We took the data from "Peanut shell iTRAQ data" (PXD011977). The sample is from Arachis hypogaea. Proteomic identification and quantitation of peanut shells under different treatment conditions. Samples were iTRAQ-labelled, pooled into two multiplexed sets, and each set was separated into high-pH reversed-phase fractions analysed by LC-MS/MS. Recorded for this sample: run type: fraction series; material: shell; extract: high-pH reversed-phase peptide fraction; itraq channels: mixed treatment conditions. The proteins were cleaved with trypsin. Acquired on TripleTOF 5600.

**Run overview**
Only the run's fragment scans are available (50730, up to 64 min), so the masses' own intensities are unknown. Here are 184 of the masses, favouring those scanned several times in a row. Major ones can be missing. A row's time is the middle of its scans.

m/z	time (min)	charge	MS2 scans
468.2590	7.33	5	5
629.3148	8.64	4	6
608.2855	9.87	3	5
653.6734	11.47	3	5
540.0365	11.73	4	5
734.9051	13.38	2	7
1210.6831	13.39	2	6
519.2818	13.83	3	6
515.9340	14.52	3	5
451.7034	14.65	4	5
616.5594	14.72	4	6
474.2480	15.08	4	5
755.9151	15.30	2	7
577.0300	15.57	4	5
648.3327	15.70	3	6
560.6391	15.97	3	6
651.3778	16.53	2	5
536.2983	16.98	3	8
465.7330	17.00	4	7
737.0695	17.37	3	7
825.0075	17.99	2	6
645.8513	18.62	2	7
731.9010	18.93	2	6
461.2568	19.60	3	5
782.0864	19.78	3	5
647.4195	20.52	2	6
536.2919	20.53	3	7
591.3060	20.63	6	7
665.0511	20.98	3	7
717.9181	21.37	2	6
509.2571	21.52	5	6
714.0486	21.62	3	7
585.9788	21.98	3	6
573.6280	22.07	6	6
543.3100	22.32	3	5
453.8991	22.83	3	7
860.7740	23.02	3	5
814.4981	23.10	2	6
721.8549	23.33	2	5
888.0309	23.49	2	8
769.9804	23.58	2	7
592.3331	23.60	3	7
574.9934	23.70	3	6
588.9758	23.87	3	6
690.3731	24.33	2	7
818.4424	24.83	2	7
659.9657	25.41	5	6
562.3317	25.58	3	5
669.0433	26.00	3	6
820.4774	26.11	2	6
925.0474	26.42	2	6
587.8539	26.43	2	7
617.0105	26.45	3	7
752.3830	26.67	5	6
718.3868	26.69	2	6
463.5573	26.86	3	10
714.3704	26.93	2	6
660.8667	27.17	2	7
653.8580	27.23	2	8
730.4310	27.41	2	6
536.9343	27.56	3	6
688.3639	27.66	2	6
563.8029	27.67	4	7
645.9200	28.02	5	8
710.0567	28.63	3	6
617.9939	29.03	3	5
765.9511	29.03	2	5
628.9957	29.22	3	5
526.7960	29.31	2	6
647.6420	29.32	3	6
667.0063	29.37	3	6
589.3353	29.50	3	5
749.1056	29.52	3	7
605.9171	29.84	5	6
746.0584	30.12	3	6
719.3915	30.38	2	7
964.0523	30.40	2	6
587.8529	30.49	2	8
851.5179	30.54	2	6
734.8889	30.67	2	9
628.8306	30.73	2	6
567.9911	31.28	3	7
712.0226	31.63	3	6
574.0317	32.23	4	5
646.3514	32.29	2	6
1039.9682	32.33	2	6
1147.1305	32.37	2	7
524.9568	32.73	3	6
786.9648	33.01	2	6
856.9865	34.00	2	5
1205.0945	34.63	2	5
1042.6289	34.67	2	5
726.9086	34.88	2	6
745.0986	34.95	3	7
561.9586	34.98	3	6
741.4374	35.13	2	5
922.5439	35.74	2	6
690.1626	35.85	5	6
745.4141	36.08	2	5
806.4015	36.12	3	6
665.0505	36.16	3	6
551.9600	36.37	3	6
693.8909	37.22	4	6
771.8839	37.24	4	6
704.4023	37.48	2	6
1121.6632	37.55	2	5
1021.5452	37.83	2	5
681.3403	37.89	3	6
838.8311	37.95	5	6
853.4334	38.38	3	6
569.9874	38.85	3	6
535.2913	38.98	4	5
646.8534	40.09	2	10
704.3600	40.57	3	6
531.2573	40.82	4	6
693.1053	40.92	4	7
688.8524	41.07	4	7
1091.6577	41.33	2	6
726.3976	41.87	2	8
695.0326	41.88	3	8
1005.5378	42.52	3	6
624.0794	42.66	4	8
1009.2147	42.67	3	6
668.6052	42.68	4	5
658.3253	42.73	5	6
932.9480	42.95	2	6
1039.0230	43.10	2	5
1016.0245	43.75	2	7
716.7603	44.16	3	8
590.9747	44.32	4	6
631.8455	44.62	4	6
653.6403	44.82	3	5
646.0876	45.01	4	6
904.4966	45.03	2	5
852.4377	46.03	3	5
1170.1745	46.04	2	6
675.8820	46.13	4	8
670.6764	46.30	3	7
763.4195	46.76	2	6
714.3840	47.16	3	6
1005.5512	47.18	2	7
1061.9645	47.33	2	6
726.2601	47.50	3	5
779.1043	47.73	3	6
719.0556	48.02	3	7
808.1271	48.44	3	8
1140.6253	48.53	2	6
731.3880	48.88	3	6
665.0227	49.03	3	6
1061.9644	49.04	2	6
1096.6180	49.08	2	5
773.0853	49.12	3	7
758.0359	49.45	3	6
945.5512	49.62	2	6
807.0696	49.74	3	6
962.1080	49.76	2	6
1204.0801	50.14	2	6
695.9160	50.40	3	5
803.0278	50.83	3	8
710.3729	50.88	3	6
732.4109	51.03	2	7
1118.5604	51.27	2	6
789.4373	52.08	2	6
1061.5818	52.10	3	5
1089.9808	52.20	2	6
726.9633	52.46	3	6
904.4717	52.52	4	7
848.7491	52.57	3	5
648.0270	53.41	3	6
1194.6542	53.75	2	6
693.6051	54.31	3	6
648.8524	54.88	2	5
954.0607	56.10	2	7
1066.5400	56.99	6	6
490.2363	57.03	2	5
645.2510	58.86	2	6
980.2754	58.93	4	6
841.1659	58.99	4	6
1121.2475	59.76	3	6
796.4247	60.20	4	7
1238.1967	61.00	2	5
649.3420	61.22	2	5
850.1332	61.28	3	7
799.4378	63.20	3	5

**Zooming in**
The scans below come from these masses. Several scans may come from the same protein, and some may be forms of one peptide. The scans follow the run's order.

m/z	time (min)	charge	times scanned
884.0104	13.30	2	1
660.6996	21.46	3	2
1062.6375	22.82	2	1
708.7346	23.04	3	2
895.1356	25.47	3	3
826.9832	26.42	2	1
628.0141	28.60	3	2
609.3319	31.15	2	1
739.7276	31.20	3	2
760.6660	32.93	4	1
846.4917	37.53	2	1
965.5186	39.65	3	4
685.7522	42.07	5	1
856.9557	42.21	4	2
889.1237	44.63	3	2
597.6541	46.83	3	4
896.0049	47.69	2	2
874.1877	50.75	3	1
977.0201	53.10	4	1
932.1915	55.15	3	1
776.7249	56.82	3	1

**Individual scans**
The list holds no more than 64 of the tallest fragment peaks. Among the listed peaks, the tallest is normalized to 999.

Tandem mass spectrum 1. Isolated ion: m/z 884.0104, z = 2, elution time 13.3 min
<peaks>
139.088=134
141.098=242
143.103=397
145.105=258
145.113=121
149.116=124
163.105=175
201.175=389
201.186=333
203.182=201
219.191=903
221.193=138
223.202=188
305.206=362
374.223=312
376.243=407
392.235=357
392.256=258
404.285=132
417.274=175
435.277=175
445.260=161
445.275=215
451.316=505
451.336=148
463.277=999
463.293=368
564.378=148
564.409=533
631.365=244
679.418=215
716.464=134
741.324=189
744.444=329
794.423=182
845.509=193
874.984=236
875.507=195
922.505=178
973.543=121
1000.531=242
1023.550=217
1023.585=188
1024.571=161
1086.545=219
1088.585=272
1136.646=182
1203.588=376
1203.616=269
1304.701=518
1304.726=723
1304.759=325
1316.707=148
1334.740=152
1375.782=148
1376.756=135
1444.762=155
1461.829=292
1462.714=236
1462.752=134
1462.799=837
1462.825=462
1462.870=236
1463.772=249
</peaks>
Labelled peaks:
| m/z | ion |
|---|---|
| 451.316 | y1 |
| 564.409 | y2 |
| 679.418 | y3 |
| 922.505 | y5 |
| 1023.550 | y6 |
| 1136.646 | y7 |
| 1304.726 | y9 |
| 1375.782 | y10 |
| 392.235 | b1 |
| 463.277 | b2 |
| 631.365 | b4 |
| 744.444 | b5 |
| 845.509 | b6 |
| 973.543 | b7 |
| 1088.585 | b8 |
| 1203.616 | b9 |
| 1316.707 | b10 |
| 445.275 | b2-H2O |
| 435.277 | a2 |
| 874.984 | p-H2O++ |
| 875.507 | p-NH3++ |
Putative peptide: (+304.21)-SAPALTQDDLK(+304.21)
Match probability: 0.99
Source protein: ribose-5-phosphate isomerase (Ahy_A06g027501, A0A445CNX2)

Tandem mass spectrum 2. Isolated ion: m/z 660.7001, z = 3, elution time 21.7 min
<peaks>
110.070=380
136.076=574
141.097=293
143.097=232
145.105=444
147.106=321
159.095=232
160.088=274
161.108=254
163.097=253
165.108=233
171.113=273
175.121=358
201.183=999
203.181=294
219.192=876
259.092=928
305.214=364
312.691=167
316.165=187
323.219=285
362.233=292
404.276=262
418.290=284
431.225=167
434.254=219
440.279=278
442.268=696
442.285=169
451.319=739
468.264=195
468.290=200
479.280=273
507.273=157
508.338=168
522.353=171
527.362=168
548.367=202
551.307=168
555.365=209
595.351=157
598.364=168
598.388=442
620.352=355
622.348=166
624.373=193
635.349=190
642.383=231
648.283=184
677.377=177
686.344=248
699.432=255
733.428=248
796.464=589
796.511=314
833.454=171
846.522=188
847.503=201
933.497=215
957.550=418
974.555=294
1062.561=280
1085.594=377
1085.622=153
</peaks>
Labelled peaks:
| m/z | ion |
|---|---|
| 451.319 | y1 |
| 598.388 | y2 |
| 699.432 | y3 |
| 442.268 | b1 |
| 555.365 | b2 |
| 642.383 | b3 |
| 1085.594 | b7 |
| 624.373 | b3-H2O |
| 312.691 | b3-H2O++ |
| 527.362 | a2 |
| 110.070 | H immonium |
| 305.214 | whole tag |
Putative peptide: (+304.21)-HLSLSDQVPTFK(+304.21)
Match probability: 0.99
Source protein: GRAM domain-containing protein (Ahy_A05g023618, A0A445D405)

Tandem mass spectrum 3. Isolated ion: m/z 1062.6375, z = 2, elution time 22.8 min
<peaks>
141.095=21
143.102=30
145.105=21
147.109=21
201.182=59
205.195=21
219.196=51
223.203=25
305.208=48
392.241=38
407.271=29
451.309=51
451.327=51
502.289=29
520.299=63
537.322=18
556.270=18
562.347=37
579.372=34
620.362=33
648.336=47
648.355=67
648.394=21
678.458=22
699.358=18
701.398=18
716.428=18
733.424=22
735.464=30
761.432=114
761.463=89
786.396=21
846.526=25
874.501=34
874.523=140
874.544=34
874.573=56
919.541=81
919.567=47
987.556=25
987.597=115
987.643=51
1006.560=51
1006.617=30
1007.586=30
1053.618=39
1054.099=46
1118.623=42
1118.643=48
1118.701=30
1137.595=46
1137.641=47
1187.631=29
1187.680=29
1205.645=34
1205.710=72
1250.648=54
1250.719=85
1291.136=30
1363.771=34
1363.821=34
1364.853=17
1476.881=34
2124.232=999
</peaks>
Labelled peaks:
| m/z | ion |
|---|---|
| 451.327 | y1 |
| 579.372 | y2 |
| 678.458 | y3 |
| 735.464 | y4 |
| 919.541 | y6 |
| 1006.560 | y7 |
| 1137.641 | y8 |
| 1250.719 | y9 |
| 1363.771 | y10 |
| 1476.881 | y11 |
| 392.241 | b1 |
| 520.299 | b2 |
| 648.355 | b3 |
| 761.432 | b4 |
| 874.523 | b5 |
| 987.597 | b6 |
| 1118.643 | b7 |
| 1205.710 | b8 |
| 562.347 | y2-NH3 |
| 502.289 | b2-H2O |
| 1187.680 | b8-H2O |
| 620.362 | a3 |
| 846.526 | a5 |
| 1053.618 | p-H2O++ |
| 1054.099 | p-NH3++ |
| 305.208 | whole tag |
Putative peptide: (+304.21)-SQQLILMSPSGVQK(+304.21)
Match probability: 0.99
Source protein: Probable bifunctional methylthioribulose-1-phosphate dehydratase/enolase-phosphatase E1 (Ahy_A08g040279, A0A445BZD9)

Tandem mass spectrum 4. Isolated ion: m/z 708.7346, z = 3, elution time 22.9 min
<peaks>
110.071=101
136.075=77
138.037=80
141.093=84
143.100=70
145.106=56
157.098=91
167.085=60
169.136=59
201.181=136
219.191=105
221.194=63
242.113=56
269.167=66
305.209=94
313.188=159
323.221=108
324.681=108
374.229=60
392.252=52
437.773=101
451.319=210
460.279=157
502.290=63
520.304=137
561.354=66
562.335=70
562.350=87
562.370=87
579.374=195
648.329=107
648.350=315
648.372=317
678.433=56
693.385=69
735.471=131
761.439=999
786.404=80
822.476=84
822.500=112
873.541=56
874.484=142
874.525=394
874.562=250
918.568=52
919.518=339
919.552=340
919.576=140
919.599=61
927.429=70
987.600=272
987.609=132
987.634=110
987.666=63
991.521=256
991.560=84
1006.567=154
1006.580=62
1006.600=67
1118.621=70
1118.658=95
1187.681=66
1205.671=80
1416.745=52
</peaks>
Same neutral mass as scan 3, at another charge and at about the same time. Shared peaks include that scan's b5, b6, b7, y1, y2, y4, y6 and y7.
Labelled peaks:
| m/z | ion |
|---|---|
| 451.319 | y1 |
| 579.374 | y2 |
| 678.433 | y3 |
| 735.471 | y4 |
| 822.500 | y5 |
| 919.552 | y6 |
| 460.279 | y6++ |
| 1006.580 | y7 |
| 392.252 | b1 |
| 520.304 | b2 |
| 648.372 | b3 |
| 761.439 | b4 |
| 874.525 | b5 |
| 987.609 | b6 |
| 1118.658 | b7 |
| 1205.671 | b8 |
| 562.350 | y2-NH3 |
| 502.290 | b2-H2O |
| 1187.681 | b8-H2O |
| 157.098 | internal GV |
| 242.113 | internal PSG |
Putative peptide: (+304.21)-SQQLILMSPSGVQK(+304.21)
Match probability: 0.99
Source protein: Probable bifunctional methylthioribulose-1-phosphate dehydratase/enolase-phosphatase E1 (Ahy_A08g040279, A0A445BZD9)

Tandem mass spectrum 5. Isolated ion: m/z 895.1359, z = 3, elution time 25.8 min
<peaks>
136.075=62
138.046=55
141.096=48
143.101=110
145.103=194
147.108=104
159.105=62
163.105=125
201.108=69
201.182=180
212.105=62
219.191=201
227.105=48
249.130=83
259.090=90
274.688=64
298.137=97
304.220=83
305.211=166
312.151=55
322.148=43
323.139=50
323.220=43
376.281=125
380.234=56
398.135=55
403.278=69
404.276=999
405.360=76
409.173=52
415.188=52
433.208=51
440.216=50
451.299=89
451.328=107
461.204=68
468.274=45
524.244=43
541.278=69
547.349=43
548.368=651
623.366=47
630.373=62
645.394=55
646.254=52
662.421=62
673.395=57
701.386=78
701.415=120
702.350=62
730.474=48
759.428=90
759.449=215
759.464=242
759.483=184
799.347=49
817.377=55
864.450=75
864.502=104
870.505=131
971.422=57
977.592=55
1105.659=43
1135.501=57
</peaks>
Labelled peaks:
| m/z | ion |
|---|---|
| 548.368 | y2 |
| 274.688 | y2++ |
| 759.464 | y4 |
| 380.234 | y4++ |
| 404.276 | b1 |
| 630.373 | b3 |
| 701.415 | b4 |
| 376.281 | a1 |
| 298.137 | internal PEA |
| 461.204 | internal PEAY |
| 136.075 | Y immonium |
| 305.211 | whole tag |
Putative peptide: (+304.21)-VPEAYLQN(+0.98)GNFEEQPNPK(+304.21)
Match probability: 0.35
Runners-up: (+304.21)-VPEAYLQNGNFEEQPNPK(+304.21) selected as M+1, probability 0.15; (+304.21)-VPEAYLQNGN(+0.98)FEEQPNPK(+304.21), probability 0.05; none of these, probability 0.45
Source protein: DUF642 domain-containing protein (Ahy_B08g091074, A0A444Y1E4), if the peptide is right

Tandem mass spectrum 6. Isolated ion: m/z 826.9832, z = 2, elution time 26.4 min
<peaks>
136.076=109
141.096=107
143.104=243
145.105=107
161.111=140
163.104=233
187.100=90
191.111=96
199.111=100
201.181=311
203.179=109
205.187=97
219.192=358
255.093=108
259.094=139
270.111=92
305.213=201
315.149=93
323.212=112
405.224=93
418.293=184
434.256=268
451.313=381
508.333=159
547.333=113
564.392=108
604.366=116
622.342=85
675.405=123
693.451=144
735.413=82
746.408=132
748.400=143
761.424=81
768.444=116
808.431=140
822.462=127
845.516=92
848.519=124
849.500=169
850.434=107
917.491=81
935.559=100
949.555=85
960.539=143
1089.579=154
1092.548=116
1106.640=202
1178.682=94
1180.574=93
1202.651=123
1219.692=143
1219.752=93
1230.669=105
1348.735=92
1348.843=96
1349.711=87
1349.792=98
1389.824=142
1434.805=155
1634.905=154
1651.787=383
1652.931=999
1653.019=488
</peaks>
Labelled peaks:
| m/z | ion |
|---|---|
| 451.313 | y1 |
| 564.392 | y2 |
| 693.451 | y3 |
| 1106.640 | y8 |
| 434.256 | b1 |
| 547.333 | b2 |
| 604.366 | b3 |
| 675.405 | b4 |
| 845.516 | b6 |
| 960.539 | b7 |
| 1089.579 | b8 |
| 1202.651 | b9 |
| 305.213 | whole tag |
Putative peptide: (+304.21)-EIGAAVDELK(+304.21)
Match probability: 0.99
Source protein: asparagine--tRNA ligase (Ahy_B05g074639, A0A444YZE4)

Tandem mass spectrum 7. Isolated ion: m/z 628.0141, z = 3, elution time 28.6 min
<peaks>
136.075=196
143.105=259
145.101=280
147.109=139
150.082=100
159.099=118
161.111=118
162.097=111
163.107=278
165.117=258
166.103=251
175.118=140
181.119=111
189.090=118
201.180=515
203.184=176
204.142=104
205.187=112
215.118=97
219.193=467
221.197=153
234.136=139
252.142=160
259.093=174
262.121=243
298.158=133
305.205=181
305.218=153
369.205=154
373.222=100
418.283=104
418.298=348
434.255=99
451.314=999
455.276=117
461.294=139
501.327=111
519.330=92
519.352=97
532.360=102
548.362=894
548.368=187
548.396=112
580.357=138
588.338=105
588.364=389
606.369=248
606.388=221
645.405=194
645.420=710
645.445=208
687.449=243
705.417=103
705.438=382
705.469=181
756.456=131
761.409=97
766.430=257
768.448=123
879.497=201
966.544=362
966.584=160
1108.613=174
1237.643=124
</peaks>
Labelled peaks:
| m/z | ion |
|---|---|
| 451.314 | y1 |
| 966.544 | b7 |
| 1108.613 | b9 |
| 136.075 | Y immonium |
Putative peptide: (+304.21)-GISYAAVAAHADK(+304.21)
Match probability: 0.55
Runners-up: none of these, probability 0.45
Source protein: Protein VACUOLELESS1 (Ahy_B10g101447, A0A444WZQ0), if the peptide is right

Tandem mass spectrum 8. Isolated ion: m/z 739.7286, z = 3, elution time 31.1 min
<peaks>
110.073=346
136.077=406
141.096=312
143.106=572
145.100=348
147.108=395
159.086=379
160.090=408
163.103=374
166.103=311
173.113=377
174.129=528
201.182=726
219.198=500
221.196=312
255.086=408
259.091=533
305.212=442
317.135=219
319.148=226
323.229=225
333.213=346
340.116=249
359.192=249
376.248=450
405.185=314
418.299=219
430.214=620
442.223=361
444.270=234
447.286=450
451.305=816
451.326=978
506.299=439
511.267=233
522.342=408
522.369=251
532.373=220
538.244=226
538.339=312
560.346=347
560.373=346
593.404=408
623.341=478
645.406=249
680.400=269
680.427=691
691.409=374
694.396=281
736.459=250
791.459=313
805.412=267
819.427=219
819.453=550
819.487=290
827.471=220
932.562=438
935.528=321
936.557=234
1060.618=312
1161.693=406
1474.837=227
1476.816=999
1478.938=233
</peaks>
Labelled peaks:
| m/z | ion |
|---|---|
| 451.326 | y1 |
| 680.427 | y4 |
| 376.248 | b1 |
| 447.286 | b2 |
| 560.373 | b3 |
| 691.409 | b4 |
| 932.562 | b6 |
| 1060.618 | b7 |
| 532.373 | a3 |
| 305.212 | whole tag |
Putative peptide: (+304.21)-AALMQIQNDTFSAAK(+304.21)
Match probability: 0.99
Source protein: SH3 domain-containing protein (Ahy_B03g064569, A0A444ZZW2)

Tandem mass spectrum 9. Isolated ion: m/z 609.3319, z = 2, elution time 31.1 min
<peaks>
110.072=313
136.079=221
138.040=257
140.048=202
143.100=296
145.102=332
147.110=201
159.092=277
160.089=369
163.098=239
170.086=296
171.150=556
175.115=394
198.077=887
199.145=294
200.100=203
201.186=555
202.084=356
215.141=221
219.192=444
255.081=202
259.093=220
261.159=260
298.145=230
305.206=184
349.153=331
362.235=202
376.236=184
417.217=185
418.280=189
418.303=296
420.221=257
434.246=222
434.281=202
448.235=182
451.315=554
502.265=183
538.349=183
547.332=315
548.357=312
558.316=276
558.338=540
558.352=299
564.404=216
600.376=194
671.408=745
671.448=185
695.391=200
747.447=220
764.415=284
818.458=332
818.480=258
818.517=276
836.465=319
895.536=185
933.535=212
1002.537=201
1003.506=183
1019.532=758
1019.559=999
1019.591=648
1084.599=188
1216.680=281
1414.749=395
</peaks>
Labelled peaks: -
Putative peptide: unidentified

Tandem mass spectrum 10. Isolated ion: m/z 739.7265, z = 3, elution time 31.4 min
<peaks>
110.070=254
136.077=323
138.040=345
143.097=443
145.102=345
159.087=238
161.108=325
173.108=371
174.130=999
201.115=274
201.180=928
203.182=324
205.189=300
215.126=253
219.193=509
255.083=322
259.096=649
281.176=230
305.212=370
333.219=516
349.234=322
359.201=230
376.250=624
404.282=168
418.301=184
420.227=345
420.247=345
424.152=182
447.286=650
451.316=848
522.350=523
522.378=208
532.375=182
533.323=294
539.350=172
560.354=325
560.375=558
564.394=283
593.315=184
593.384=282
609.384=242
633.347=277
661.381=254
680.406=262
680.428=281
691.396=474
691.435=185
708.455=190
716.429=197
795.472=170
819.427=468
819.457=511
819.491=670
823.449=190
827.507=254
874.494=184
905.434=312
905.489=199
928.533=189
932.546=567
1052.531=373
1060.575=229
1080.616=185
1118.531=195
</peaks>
The same precursor as scan 8 and at about the same time. Shared peaks include scan 8's b1, b2, b3, b4, b6, y1 and y4.
Labelled peaks:
| m/z | ion |
|---|---|
| 451.316 | y1 |
| 522.350 | y2 |
| 593.384 | y3 |
| 680.428 | y4 |
| 827.507 | y5 |
| 928.533 | y6 |
| 376.250 | b1 |
| 447.286 | b2 |
| 560.375 | b3 |
| 691.396 | b4 |
| 819.457 | b5 |
| 932.546 | b6 |
| 532.375 | a3 |
| 305.212 | whole tag |
Putative peptide: (+304.21)-AALMQIQNDTFSAAK(+304.21)
Match probability: 0.99
Source protein: SH3 domain-containing protein (Ahy_B03g064569, A0A444ZZW2)

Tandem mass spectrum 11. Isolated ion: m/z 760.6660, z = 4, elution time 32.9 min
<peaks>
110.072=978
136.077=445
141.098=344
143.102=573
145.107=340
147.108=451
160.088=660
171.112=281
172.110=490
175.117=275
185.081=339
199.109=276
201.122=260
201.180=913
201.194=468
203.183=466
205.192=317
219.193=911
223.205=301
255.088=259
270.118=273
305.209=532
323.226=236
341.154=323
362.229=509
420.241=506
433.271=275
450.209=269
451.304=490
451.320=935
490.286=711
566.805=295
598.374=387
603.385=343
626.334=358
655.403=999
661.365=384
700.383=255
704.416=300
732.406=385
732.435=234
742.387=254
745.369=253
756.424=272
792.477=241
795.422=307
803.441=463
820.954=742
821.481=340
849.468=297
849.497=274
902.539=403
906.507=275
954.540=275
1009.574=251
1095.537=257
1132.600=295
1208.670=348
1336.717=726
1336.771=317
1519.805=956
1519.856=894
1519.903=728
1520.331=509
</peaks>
Labelled peaks:
| m/z | ion |
|---|---|
| 451.320 | y1 |
| 655.403 | y3 |
| 792.477 | y4 |
| 906.507 | y5 |
| 1132.600 | y7 |
| 566.805 | y7++ |
| 700.383 | y10++ |
| 362.229 | b1 |
| 433.271 | b2 |
| 490.286 | b3 |
| 603.385 | b4 |
| 732.406 | b5 |
| 803.441 | b6 |
| 902.539 | b7 |
| 820.954 | b14++ |
| 849.468 | b15++ |
| 954.540 | b17++ |
| 704.416 | a5 |
| 756.424 | p-NH3++++ |
| 1520.331 | p++ |
| 110.072 | H immonium |
| 305.209 | whole tag |
Putative peptide: (+304.21)-GAGLEAVISIRPGN(+0.98)GPLPENHGFK(+304.21)
Match probability: 0.95
Source protein: Probable bifunctional methylthioribulose-1-phosphate dehydratase/enolase-phosphatase E1 (Ahy_A08g040279, A0A445BZD9)

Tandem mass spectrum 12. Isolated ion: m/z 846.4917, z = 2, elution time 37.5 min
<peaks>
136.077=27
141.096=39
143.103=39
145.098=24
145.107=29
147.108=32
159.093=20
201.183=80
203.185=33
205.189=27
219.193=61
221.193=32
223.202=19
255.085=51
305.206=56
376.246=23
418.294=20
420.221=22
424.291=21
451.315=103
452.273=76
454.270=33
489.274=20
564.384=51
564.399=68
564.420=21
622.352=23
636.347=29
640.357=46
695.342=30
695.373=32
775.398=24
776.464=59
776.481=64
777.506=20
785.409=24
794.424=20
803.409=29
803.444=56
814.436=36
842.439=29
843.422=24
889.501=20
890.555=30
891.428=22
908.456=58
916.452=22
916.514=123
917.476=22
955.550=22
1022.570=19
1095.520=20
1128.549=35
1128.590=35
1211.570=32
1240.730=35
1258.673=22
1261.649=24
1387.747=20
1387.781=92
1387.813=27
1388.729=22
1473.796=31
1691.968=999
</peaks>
Labelled peaks:
| m/z | ion |
|---|---|
| 451.315 | y1 |
| 564.399 | y2 |
| 776.481 | y4 |
| 1240.730 | y8 |
| 452.273 | b1 |
| 640.357 | b3 |
| 803.409 | b4 |
| 916.514 | b5 |
| 1128.590 | b7 |
| 622.352 | b3-H2O |
| 785.409 | b4-H2O |
| 424.291 | a1 |
| 1691.968 | p |
| 136.077 | Y immonium |
Putative peptide: (+304.21)-FSTYLPDIK(+304.21)
Match probability: 0.65
Runners-up: (+304.21)-FSTYLPDLK(+304.21), probability 0.30
Source protein: RNA helicase (DS421_19g637290, A0A6B9V4W0)

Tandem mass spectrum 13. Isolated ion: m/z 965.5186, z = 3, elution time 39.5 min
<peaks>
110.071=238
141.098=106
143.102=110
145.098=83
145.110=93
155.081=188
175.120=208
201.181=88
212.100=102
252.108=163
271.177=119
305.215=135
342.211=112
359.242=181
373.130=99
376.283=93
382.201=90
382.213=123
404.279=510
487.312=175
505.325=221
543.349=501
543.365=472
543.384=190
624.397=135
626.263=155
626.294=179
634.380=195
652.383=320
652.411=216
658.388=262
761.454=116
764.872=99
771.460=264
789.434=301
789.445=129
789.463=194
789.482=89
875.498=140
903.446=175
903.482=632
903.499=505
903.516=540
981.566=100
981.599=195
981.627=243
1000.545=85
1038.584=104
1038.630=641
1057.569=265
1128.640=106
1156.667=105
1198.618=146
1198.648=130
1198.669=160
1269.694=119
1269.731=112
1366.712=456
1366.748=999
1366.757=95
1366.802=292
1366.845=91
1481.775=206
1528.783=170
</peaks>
Labelled peaks:
| m/z | ion |
|---|---|
| 175.120 | y1 |
| 359.242 | y3 |
| 543.365 | y5 |
| 658.388 | y6 |
| 771.460 | y7 |
| 981.599 | y9 |
| 1038.630 | y10 |
| 1198.669 | y11 |
| 1269.694 | y12 |
| 1366.748 | y13 |
| 1481.775 | y14 |
| 404.279 | b1 |
| 505.325 | b2 |
| 789.463 | b4 |
| 903.499 | b5 |
| 1000.545 | b6 |
| 1057.569 | b7 |
| 1528.783 | b11 |
| 271.177 | y2-NH3 |
| 342.211 | y3-NH3 |
| 487.312 | b2-H2O |
| 634.380 | b3-H2O |
| 376.283 | a1 |
| 624.397 | a3 |
| 875.498 | a5 |
| 155.081 | internal PG |
| 212.100 | internal NP |
| 252.108 | internal HN |
| 110.071 | H immonium |
Putative peptide: (+304.21)-VTFHNPGVQEDPAC(+57.02)GPLLDAIAIR
Match probability: 0.99
Source protein: DUF642 domain-containing protein (Ahy_B08g091074, A0A444Y1E4)

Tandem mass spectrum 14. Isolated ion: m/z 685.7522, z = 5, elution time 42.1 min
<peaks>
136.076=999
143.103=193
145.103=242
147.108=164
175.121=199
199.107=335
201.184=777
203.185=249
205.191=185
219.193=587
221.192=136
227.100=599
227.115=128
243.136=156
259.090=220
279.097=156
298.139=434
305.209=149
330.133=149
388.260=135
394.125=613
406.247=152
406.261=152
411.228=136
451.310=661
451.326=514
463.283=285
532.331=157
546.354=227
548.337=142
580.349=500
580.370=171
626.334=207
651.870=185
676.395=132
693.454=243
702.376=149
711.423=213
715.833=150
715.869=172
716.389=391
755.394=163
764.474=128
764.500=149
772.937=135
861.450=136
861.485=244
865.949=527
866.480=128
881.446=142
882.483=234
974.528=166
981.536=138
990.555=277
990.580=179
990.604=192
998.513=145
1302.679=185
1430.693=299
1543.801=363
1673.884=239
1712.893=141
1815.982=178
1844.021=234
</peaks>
Labelled peaks:
| m/z | ion |
|---|---|
| 451.326 | y1 |
| 580.370 | y2 |
| 693.454 | y3 |
| 764.474 | y4 |
| 990.580 | y6 |
| 406.261 | b1 |
| 463.283 | b2 |
| 626.334 | b3 |
| 755.394 | b4 |
| 651.870 | b6++ |
| 716.389 | b7++ |
| 772.937 | b8++ |
| 1673.884 | b9 |
| 865.949 | b10++ |
| 1844.021 | b11 |
| 1302.679 | y9-NH3 |
| 1712.893 | b10-H2O |
| 330.133 | internal DDV |
| 394.125 | internal YDD |
| 411.228 | internal PEAL |
| 136.076 | Y immonium |
Putative peptide: (+304.21)-TGYEK(+304.21)DELEGIVYDDVPEALEK(+304.21)
Match probability: 0.99
Source protein: Probable bifunctional methylthioribulose-1-phosphate dehydratase/enolase-phosphatase E1 (Ahy_A08g040279, A0A445BZD9)

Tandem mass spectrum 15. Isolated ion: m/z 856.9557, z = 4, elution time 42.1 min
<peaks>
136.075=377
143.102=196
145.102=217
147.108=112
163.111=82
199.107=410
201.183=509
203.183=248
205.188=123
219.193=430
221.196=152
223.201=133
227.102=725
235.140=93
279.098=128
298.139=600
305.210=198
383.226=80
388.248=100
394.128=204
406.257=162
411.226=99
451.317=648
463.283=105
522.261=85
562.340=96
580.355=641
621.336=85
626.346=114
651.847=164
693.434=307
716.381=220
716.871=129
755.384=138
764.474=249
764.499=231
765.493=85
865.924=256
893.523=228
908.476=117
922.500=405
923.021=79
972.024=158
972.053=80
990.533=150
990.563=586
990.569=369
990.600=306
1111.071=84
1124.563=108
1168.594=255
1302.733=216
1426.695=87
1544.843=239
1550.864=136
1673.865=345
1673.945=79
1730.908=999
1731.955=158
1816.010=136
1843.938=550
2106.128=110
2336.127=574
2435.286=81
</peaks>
Same neutral mass as scan 14, in a different charge state and at about the same time. Shared peaks include scan 14's b3, b4, b7++, b9, y1, y2, y4 and y6.
Labelled peaks:
| m/z | ion |
|---|---|
| 451.317 | y1 |
| 580.355 | y2 |
| 693.434 | y3 |
| 764.474 | y4 |
| 893.523 | y5 |
| 990.569 | y6 |
| 406.257 | b1 |
| 463.283 | b2 |
| 626.346 | b3 |
| 755.384 | b4 |
| 1302.733 | b6 |
| 716.381 | b7++ |
| 1544.843 | b8 |
| 1673.865 | b9 |
| 1730.908 | b10 |
| 922.500 | b11++ |
| 972.024 | b12++ |
| 2106.128 | b13 |
| 1111.071 | b14++ |
| 1168.594 | b15++ |
| 2435.286 | b16 |
| 562.340 | y2-H2O |
| 651.847 | y9-NH3++ |
| 199.107 | internal PE-CO |
| 227.102 | internal PE |
| 279.098 | internal YD |
| 298.139 | internal PEA |
| 411.226 | internal PEAL |
| 136.075 | Y immonium |
| 305.210 | whole tag |
Putative peptide: (+304.21)-TGYEK(+304.21)DELEGIVYDDVPEALEK(+304.21)
Match probability: 0.99
Source protein: Probable bifunctional methylthioribulose-1-phosphate dehydratase/enolase-phosphatase E1 (Ahy_A08g040279, A0A445BZD9)

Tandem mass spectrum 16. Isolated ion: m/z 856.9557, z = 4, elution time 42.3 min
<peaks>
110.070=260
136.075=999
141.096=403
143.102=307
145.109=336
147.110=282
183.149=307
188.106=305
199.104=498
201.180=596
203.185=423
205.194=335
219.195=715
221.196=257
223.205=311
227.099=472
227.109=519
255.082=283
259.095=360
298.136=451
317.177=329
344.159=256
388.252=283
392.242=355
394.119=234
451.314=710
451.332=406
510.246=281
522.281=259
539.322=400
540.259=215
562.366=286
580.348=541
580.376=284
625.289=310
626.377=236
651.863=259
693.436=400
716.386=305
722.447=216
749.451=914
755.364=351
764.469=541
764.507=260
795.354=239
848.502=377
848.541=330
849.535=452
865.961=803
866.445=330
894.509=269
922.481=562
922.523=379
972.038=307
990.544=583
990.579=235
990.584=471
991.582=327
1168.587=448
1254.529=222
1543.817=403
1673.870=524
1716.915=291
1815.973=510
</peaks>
Same precursor as scan 15 and at about the same time. Recurring here: that scan's b9, b11++, b12++, b15++, y1, y3, y4 and y6.
Labelled peaks:
| m/z | ion |
|---|---|
| 451.314 | y1 |
| 693.436 | y3 |
| 764.469 | y4 |
| 990.579 | y6 |
| 651.863 | b6++ |
| 716.386 | b7++ |
| 1673.870 | b9 |
| 865.961 | b10++ |
| 922.481 | b11++ |
| 972.038 | b12++ |
| 1168.587 | b15++ |
| 136.075 | Y immonium |
Putative peptide: (+304.21)-TGYEK(+304.21)DELEGIVYDDVPEALEK(+304.21)
Match probability: 0.99
Source protein: Probable bifunctional methylthioribulose-1-phosphate dehydratase/enolase-phosphatase E1 (Ahy_A08g040279, A0A445BZD9)

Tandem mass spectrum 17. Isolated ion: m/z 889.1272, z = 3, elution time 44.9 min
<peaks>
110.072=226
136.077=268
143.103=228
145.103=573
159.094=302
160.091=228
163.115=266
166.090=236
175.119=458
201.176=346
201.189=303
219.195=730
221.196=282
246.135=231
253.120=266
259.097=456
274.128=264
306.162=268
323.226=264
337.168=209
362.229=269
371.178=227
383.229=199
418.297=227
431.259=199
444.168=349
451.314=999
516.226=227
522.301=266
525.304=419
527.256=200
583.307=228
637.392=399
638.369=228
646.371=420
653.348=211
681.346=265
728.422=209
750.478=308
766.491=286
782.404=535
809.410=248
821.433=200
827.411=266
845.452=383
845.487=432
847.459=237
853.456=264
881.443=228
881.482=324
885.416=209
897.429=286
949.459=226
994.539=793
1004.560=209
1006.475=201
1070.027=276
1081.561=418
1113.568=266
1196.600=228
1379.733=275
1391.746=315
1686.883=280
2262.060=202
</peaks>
Labelled peaks:
| m/z | ion |
|---|---|
| 451.314 | y1 |
| 637.392 | y2 |
| 750.478 | y3 |
| 362.229 | b1 |
| 525.304 | b2 |
| 653.348 | b3 |
| 782.404 | b4 |
| 881.482 | b5 |
| 994.539 | b6 |
| 1081.561 | b7 |
| 1391.746 | b10 |
| 827.411 | y11-NH3++ |
| 136.077 | Y immonium |
| 159.094 | W immonium |
Putative peptide: (+304.21)-GYQEVISPNVFNM(+15.99)DLWK(+304.21) selected as M+1
Match probability: 0.55
Runners-up: (+304.21)-GYQEVISPNVFN(+0.98)M(+15.99)DLWK(+304.21), probability 0.35; (+304.21)-GYQEVISPN(+0.98)VFNM(+15.99)DLWK(+304.21), probability 0.05
Source protein: threonine--tRNA ligase (Ahy_A05g025339, A0A445D857)

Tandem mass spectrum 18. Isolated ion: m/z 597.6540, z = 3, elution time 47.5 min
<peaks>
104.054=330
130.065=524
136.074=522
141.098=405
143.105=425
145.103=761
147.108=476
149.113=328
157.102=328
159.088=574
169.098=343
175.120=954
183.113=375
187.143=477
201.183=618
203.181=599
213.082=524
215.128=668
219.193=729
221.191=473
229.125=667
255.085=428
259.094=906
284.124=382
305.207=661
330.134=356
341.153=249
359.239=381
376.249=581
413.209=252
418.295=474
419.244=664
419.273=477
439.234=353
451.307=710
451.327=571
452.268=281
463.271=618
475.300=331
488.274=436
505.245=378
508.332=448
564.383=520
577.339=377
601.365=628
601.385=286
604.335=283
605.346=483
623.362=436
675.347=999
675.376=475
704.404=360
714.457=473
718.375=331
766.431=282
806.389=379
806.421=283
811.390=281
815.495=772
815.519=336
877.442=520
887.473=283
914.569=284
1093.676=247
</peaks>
Labelled peaks:
| m/z | ion |
|---|---|
| 175.120 | y1 |
| 359.239 | y3 |
| 488.274 | y4 |
| 601.365 | y5 |
| 714.457 | y6 |
| 815.495 | y7 |
| 914.569 | y8 |
| 376.249 | b1 |
| 806.389 | b5 |
| 877.442 | b6 |
| 229.125 | y2-NH3 |
| 104.054 | M immonium |
Putative peptide: (+304.21)-ASPDMAVTLLEIAR
Match probability: 0.99
Source protein: SH3 domain-containing protein (Ahy_B03g064569, A0A444ZZW2)

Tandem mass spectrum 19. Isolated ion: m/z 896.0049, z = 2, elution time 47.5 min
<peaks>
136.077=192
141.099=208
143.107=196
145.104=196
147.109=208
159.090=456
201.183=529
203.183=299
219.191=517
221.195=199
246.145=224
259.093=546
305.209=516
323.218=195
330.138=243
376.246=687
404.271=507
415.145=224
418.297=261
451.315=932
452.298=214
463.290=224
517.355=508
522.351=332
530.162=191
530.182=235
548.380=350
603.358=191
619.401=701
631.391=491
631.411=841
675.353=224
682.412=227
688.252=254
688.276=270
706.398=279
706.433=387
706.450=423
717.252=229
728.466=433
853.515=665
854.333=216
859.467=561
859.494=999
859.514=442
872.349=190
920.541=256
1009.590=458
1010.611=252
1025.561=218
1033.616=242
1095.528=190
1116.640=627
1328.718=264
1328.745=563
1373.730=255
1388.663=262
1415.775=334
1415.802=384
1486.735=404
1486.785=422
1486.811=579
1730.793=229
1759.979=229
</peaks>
Labelled peaks:
| m/z | ion |
|---|---|
| 1116.640 | y10 |
| 1328.718 | y12 |
| 1415.775 | y13 |
| 376.246 | b1 |
| 463.290 | b2 |
| 675.353 | b4 |
| 305.209 | whole tag |
Putative peptide: (+304.21)-ASPDMAVTLLEIAR
Match probability: 0.60
Runners-up: none of these, probability 0.40
Source protein: SH3 domain-containing protein (Ahy_B03g064569, A0A444ZZW2), if the peptide is right

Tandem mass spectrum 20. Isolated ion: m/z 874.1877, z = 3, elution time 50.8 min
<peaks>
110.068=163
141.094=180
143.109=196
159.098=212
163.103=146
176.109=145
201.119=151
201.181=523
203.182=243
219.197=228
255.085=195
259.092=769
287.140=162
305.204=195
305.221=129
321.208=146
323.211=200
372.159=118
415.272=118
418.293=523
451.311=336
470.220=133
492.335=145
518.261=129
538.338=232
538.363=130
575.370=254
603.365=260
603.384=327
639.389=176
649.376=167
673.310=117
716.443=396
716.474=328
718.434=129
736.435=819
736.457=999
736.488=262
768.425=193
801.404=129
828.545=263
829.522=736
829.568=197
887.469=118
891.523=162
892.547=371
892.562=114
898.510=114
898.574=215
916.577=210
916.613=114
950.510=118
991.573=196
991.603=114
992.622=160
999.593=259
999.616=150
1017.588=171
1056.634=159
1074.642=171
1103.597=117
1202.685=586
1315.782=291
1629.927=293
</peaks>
Labelled peaks:
| m/z | ion |
|---|---|
| 451.311 | y1 |
| 639.389 | y3 |
| 736.457 | y4 |
| 892.547 | y6 |
| 991.603 | y7 |
| 418.293 | b1 |
| 603.384 | b3 |
| 716.474 | b4 |
| 916.577 | b6 |
| 1074.642 | b8 |
| 1202.685 | b9 |
| 1315.782 | b10 |
| 1629.927 | b13 |
| 718.434 | y4-H2O |
| 898.574 | b6-H2O |
| 999.616 | b7-H2O |
| 1056.634 | b8-H2O |
Putative peptide: (+304.21)-LGQLLSTGQLSNIVGVPTSK(+304.21)
Match probability: 0.99
Source protein: ribose-5-phosphate isomerase (Ahy_A06g027501, A0A445CNX2)

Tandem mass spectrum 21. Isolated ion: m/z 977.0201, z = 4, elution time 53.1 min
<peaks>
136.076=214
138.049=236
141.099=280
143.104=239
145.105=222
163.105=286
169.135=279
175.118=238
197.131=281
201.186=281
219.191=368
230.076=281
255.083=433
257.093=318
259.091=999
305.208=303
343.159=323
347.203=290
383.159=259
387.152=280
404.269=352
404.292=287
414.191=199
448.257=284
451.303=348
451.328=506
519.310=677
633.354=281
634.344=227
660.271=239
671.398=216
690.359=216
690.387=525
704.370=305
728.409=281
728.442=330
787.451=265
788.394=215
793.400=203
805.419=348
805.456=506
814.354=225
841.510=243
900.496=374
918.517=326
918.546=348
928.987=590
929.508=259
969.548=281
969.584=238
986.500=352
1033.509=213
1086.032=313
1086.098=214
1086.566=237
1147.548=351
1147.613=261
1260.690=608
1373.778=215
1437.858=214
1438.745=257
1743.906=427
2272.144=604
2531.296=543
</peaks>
Labelled peaks:
| m/z | ion |
|---|---|
| 175.118 | y1 |
| 347.203 | y3 |
| 448.257 | y4 |
| 690.387 | y6 |
| 805.419 | y7 |
| 1743.906 | y16 |
| 928.987 | y17++ |
| 986.500 | y18++ |
| 2272.144 | y21 |
| 2531.296 | y23 |
| 519.310 | b2 |
| 633.354 | b4 |
| 918.517 | b7 |
| 1260.690 | b10 |
| 1373.778 | b11 |
| 900.496 | b7-H2O |
| 230.076 | internal DGG |
Putative peptide: (+304.21)-VDGGATINN(+0.98)LLMQTQADLSAMPVIRPSDIETTAR selected as M+1
Match probability: 0.45
Runners-up: (+304.21)-VDGGATIN(+0.98)NLLMQTQADLSAMPVIRPSDIETTAR selected as M+1, probability 0.30; (+304.21)-VDGGATINNLLMQTQADLSAMPVIRPSDIETTAR selected as M+2, probability 0.10
Source protein: glycerol kinase (Ahy_B09g095669, A0A444XFP2)

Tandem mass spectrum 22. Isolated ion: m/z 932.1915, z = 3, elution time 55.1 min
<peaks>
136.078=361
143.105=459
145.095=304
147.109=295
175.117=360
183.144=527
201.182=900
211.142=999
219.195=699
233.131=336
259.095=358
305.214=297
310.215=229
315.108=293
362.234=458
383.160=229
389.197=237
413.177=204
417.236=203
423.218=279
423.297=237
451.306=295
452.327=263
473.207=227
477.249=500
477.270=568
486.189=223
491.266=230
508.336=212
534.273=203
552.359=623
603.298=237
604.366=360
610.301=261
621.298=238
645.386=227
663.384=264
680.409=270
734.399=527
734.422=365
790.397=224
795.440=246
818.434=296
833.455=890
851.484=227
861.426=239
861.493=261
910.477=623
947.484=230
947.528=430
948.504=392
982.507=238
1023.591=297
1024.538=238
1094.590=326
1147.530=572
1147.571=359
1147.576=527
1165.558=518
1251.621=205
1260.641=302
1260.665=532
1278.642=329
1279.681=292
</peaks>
Labelled peaks:
| m/z | ion |
|---|---|
| 451.306 | y1 |
| 552.359 | y2 |
| 680.409 | y3 |
| 795.440 | y4 |
| 910.477 | y5 |
| 1094.590 | y7 |
| 362.234 | b1 |
| 477.270 | b2 |
| 534.273 | b3 |
| 621.298 | b4 |
| 734.399 | b5 |
| 833.455 | b6 |
| 947.528 | b7 |
| 1165.558 | b9 |
| 1278.642 | b10 |
| 663.384 | y3-NH3 |
| 603.298 | b4-H2O |
| 1147.571 | b9-H2O |
| 1260.665 | b10-H2O |
Putative peptide: (+304.21)-GN(+0.98)GSLVNMSLPIVLAIDDQTK(+304.21)
Match probability: 0.98
Source protein: sulfate adenylyltransferase (Ahy_A04g017428, A0A445DB21)

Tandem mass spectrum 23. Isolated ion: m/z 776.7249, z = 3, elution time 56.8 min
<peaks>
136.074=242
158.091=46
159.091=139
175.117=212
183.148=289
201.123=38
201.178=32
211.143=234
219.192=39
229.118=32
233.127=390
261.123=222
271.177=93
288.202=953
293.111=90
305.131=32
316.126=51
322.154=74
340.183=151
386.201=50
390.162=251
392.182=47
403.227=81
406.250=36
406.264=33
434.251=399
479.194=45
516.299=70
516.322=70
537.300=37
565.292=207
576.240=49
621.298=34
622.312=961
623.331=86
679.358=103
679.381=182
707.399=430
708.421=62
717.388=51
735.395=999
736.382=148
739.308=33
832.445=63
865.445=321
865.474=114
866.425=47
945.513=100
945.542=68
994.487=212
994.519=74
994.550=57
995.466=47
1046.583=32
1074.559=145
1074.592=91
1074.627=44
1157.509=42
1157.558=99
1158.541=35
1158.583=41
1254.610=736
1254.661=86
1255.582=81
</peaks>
Labelled peaks:
| m/z | ion |
|---|---|
| 175.117 | y1 |
| 288.202 | y2 |
| 403.227 | y3 |
| 516.322 | y4 |
| 679.381 | y5 |
| 865.445 | y6 |
| 994.487 | y7 |
| 1157.558 | y8 |
| 1254.610 | y9 |
| 434.251 | b1 |
| 565.292 | b2 |
| 622.312 | b3 |
| 735.395 | b4 |
| 832.445 | b5 |
| 945.542 | b6 |
| 1074.592 | b7 |
| 158.091 | y1-NH3 |
| 271.177 | y2-NH3 |
| 386.201 | y3-NH3 |
| 717.388 | b4-H2O |
| 406.264 | a1 |
| 537.300 | a2 |
| 707.399 | a4 |
| 1046.583 | a7 |
| 183.148 | internal LP-CO |
| 201.123 | internal LD-CO |
| 211.143 | internal LP |
| 229.118 | internal LD |
| 233.127 | internal PY-CO |
| 261.123 | internal PY |
| 293.111 | internal YE |
| 316.126 | internal EW |
| 340.183 | internal PLE |
| 390.162 | internal EPY |
| 392.182 | internal YLD |
| 576.240 | internal PYEW |
| 739.308 | internal PYEWY |
| 136.074 | Y immonium |
| 159.091 | W immonium |
Putative peptide: (+304.21)-EMGLPLEPYEWYLDLR
Match probability: 0.99
Source protein: asparagine--tRNA ligase (Ahy_B05g074639, A0A444YZE4)

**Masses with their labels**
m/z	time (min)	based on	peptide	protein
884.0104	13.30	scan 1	(+304.21)-SAPALTQDDLK(+304.21)	ribose-5-phosphate isomerase (A0A445CNX2)
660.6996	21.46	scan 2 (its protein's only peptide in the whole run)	(+304.21)-HLSLSDQVPTFK(+304.21)	GRAM domain-containing protein (A0A445D405) (rests on one peptide)
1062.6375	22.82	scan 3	(+304.21)-SQQLILMSPSGVQK(+304.21)	Probable bifunctional methylthioribulose-1-phosphate dehydratase/enolase-phosphatase E1 (A0A445BZD9)
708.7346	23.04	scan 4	(+304.21)-SQQLILMSPSGVQK(+304.21)	Probable bifunctional methylthioribulose-1-phosphate dehydratase/enolase-phosphatase E1 (A0A445BZD9)
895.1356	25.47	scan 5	(+304.21)-VPEAYLQN(+0.98)GNFEEQPNPK(+304.21) (only a guess)	DUF642 domain-containing protein (A0A444Y1E4), if the peptide is right
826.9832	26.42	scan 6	(+304.21)-EIGAAVDELK(+304.21)	asparagine--tRNA ligase (A0A444YZE4)
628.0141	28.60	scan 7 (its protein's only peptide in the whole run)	(+304.21)-GISYAAVAAHADK(+304.21) (uncertain)	Protein VACUOLELESS1 (A0A444WZQ0), if the peptide is right (rests on one peptide)
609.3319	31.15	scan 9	no label	-
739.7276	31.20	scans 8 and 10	(+304.21)-AALMQIQNDTFSAAK(+304.21)	SH3 domain-containing protein (A0A444ZZW2)
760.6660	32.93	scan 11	(+304.21)-GAGLEAVISIRPGN(+0.98)GPLPENHGFK(+304.21)	Probable bifunctional methylthioribulose-1-phosphate dehydratase/enolase-phosphatase E1 (A0A445BZD9)
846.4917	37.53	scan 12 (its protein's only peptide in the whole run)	(+304.21)-FSTYLPDIK(+304.21) (I or L uncertain)	RNA helicase (A0A6B9V4W0) (rests on one peptide)
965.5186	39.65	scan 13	(+304.21)-VTFHNPGVQEDPAC(+57.02)GPLLDAIAIR	DUF642 domain-containing protein (A0A444Y1E4)
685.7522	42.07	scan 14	(+304.21)-TGYEK(+304.21)DELEGIVYDDVPEALEK(+304.21)	Probable bifunctional methylthioribulose-1-phosphate dehydratase/enolase-phosphatase E1 (A0A445BZD9)
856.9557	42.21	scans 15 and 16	(+304.21)-TGYEK(+304.21)DELEGIVYDDVPEALEK(+304.21)	Probable bifunctional methylthioribulose-1-phosphate dehydratase/enolase-phosphatase E1 (A0A445BZD9)
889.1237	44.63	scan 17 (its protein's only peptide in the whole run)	(+304.21)-GYQEVISPNVFNM(+15.99)DLWK(+304.21) selected as M+1 (uncertain)	threonine--tRNA ligase (A0A445D857) (rests on one peptide)
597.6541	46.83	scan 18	(+304.21)-ASPDMAVTLLEIAR	SH3 domain-containing protein (A0A444ZZW2)
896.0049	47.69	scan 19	(+304.21)-ASPDMAVTLLEIAR (uncertain)	SH3 domain-containing protein (A0A444ZZW2), if the peptide is right
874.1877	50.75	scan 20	(+304.21)-LGQLLSTGQLSNIVGVPTSK(+304.21)	ribose-5-phosphate isomerase (A0A445CNX2)
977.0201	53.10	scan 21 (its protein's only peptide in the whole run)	(+304.21)-VDGGATINN(+0.98)LLMQTQADLSAMPVIRPSDIETTAR selected as M+1 (uncertain)	glycerol kinase (A0A444XFP2) (rests on one peptide)
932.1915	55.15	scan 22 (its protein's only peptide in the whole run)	(+304.21)-GN(+0.98)GSLVNMSLPIVLAIDDQTK(+304.21)	sulfate adenylyltransferase (A0A445DB21) (rests on one peptide)
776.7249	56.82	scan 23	(+304.21)-EMGLPLEPYEWYLDLR	asparagine--tRNA ligase (A0A444YZE4)

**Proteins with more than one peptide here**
- Scans 1 and 20: 2 peptides of ribose-5-phosphate isomerase (Ahy_A06g027501, A0A445CNX2). These scans cover residues 54-64 and 96-115 of its 767 residues.
- Scans 3, 4, 11, 14, 15 and 16: 3 peptides of Probable bifunctional methylthioribulose-1-phosphate dehydratase/enolase-phosphatase E1 (Ahy_A08g040279, A0A445BZD9). These scans cover residues 64-77, 388-409 and 491-514 of its 522 residues.
- Scans 6 and 23: 2 peptides of asparagine--tRNA ligase (Ahy_B05g074639, A0A444YZE4). These scans cover residues 295-304 and 548-563 of its 1074 residues.
- Scans 8, 10 and 18: 2 peptides of SH3 domain-containing protein (Ahy_B03g064569, A0A444ZZW2). These scans cover residues 58-72 and 622-635 of its 1190 residues. Scan 19 may belong here too.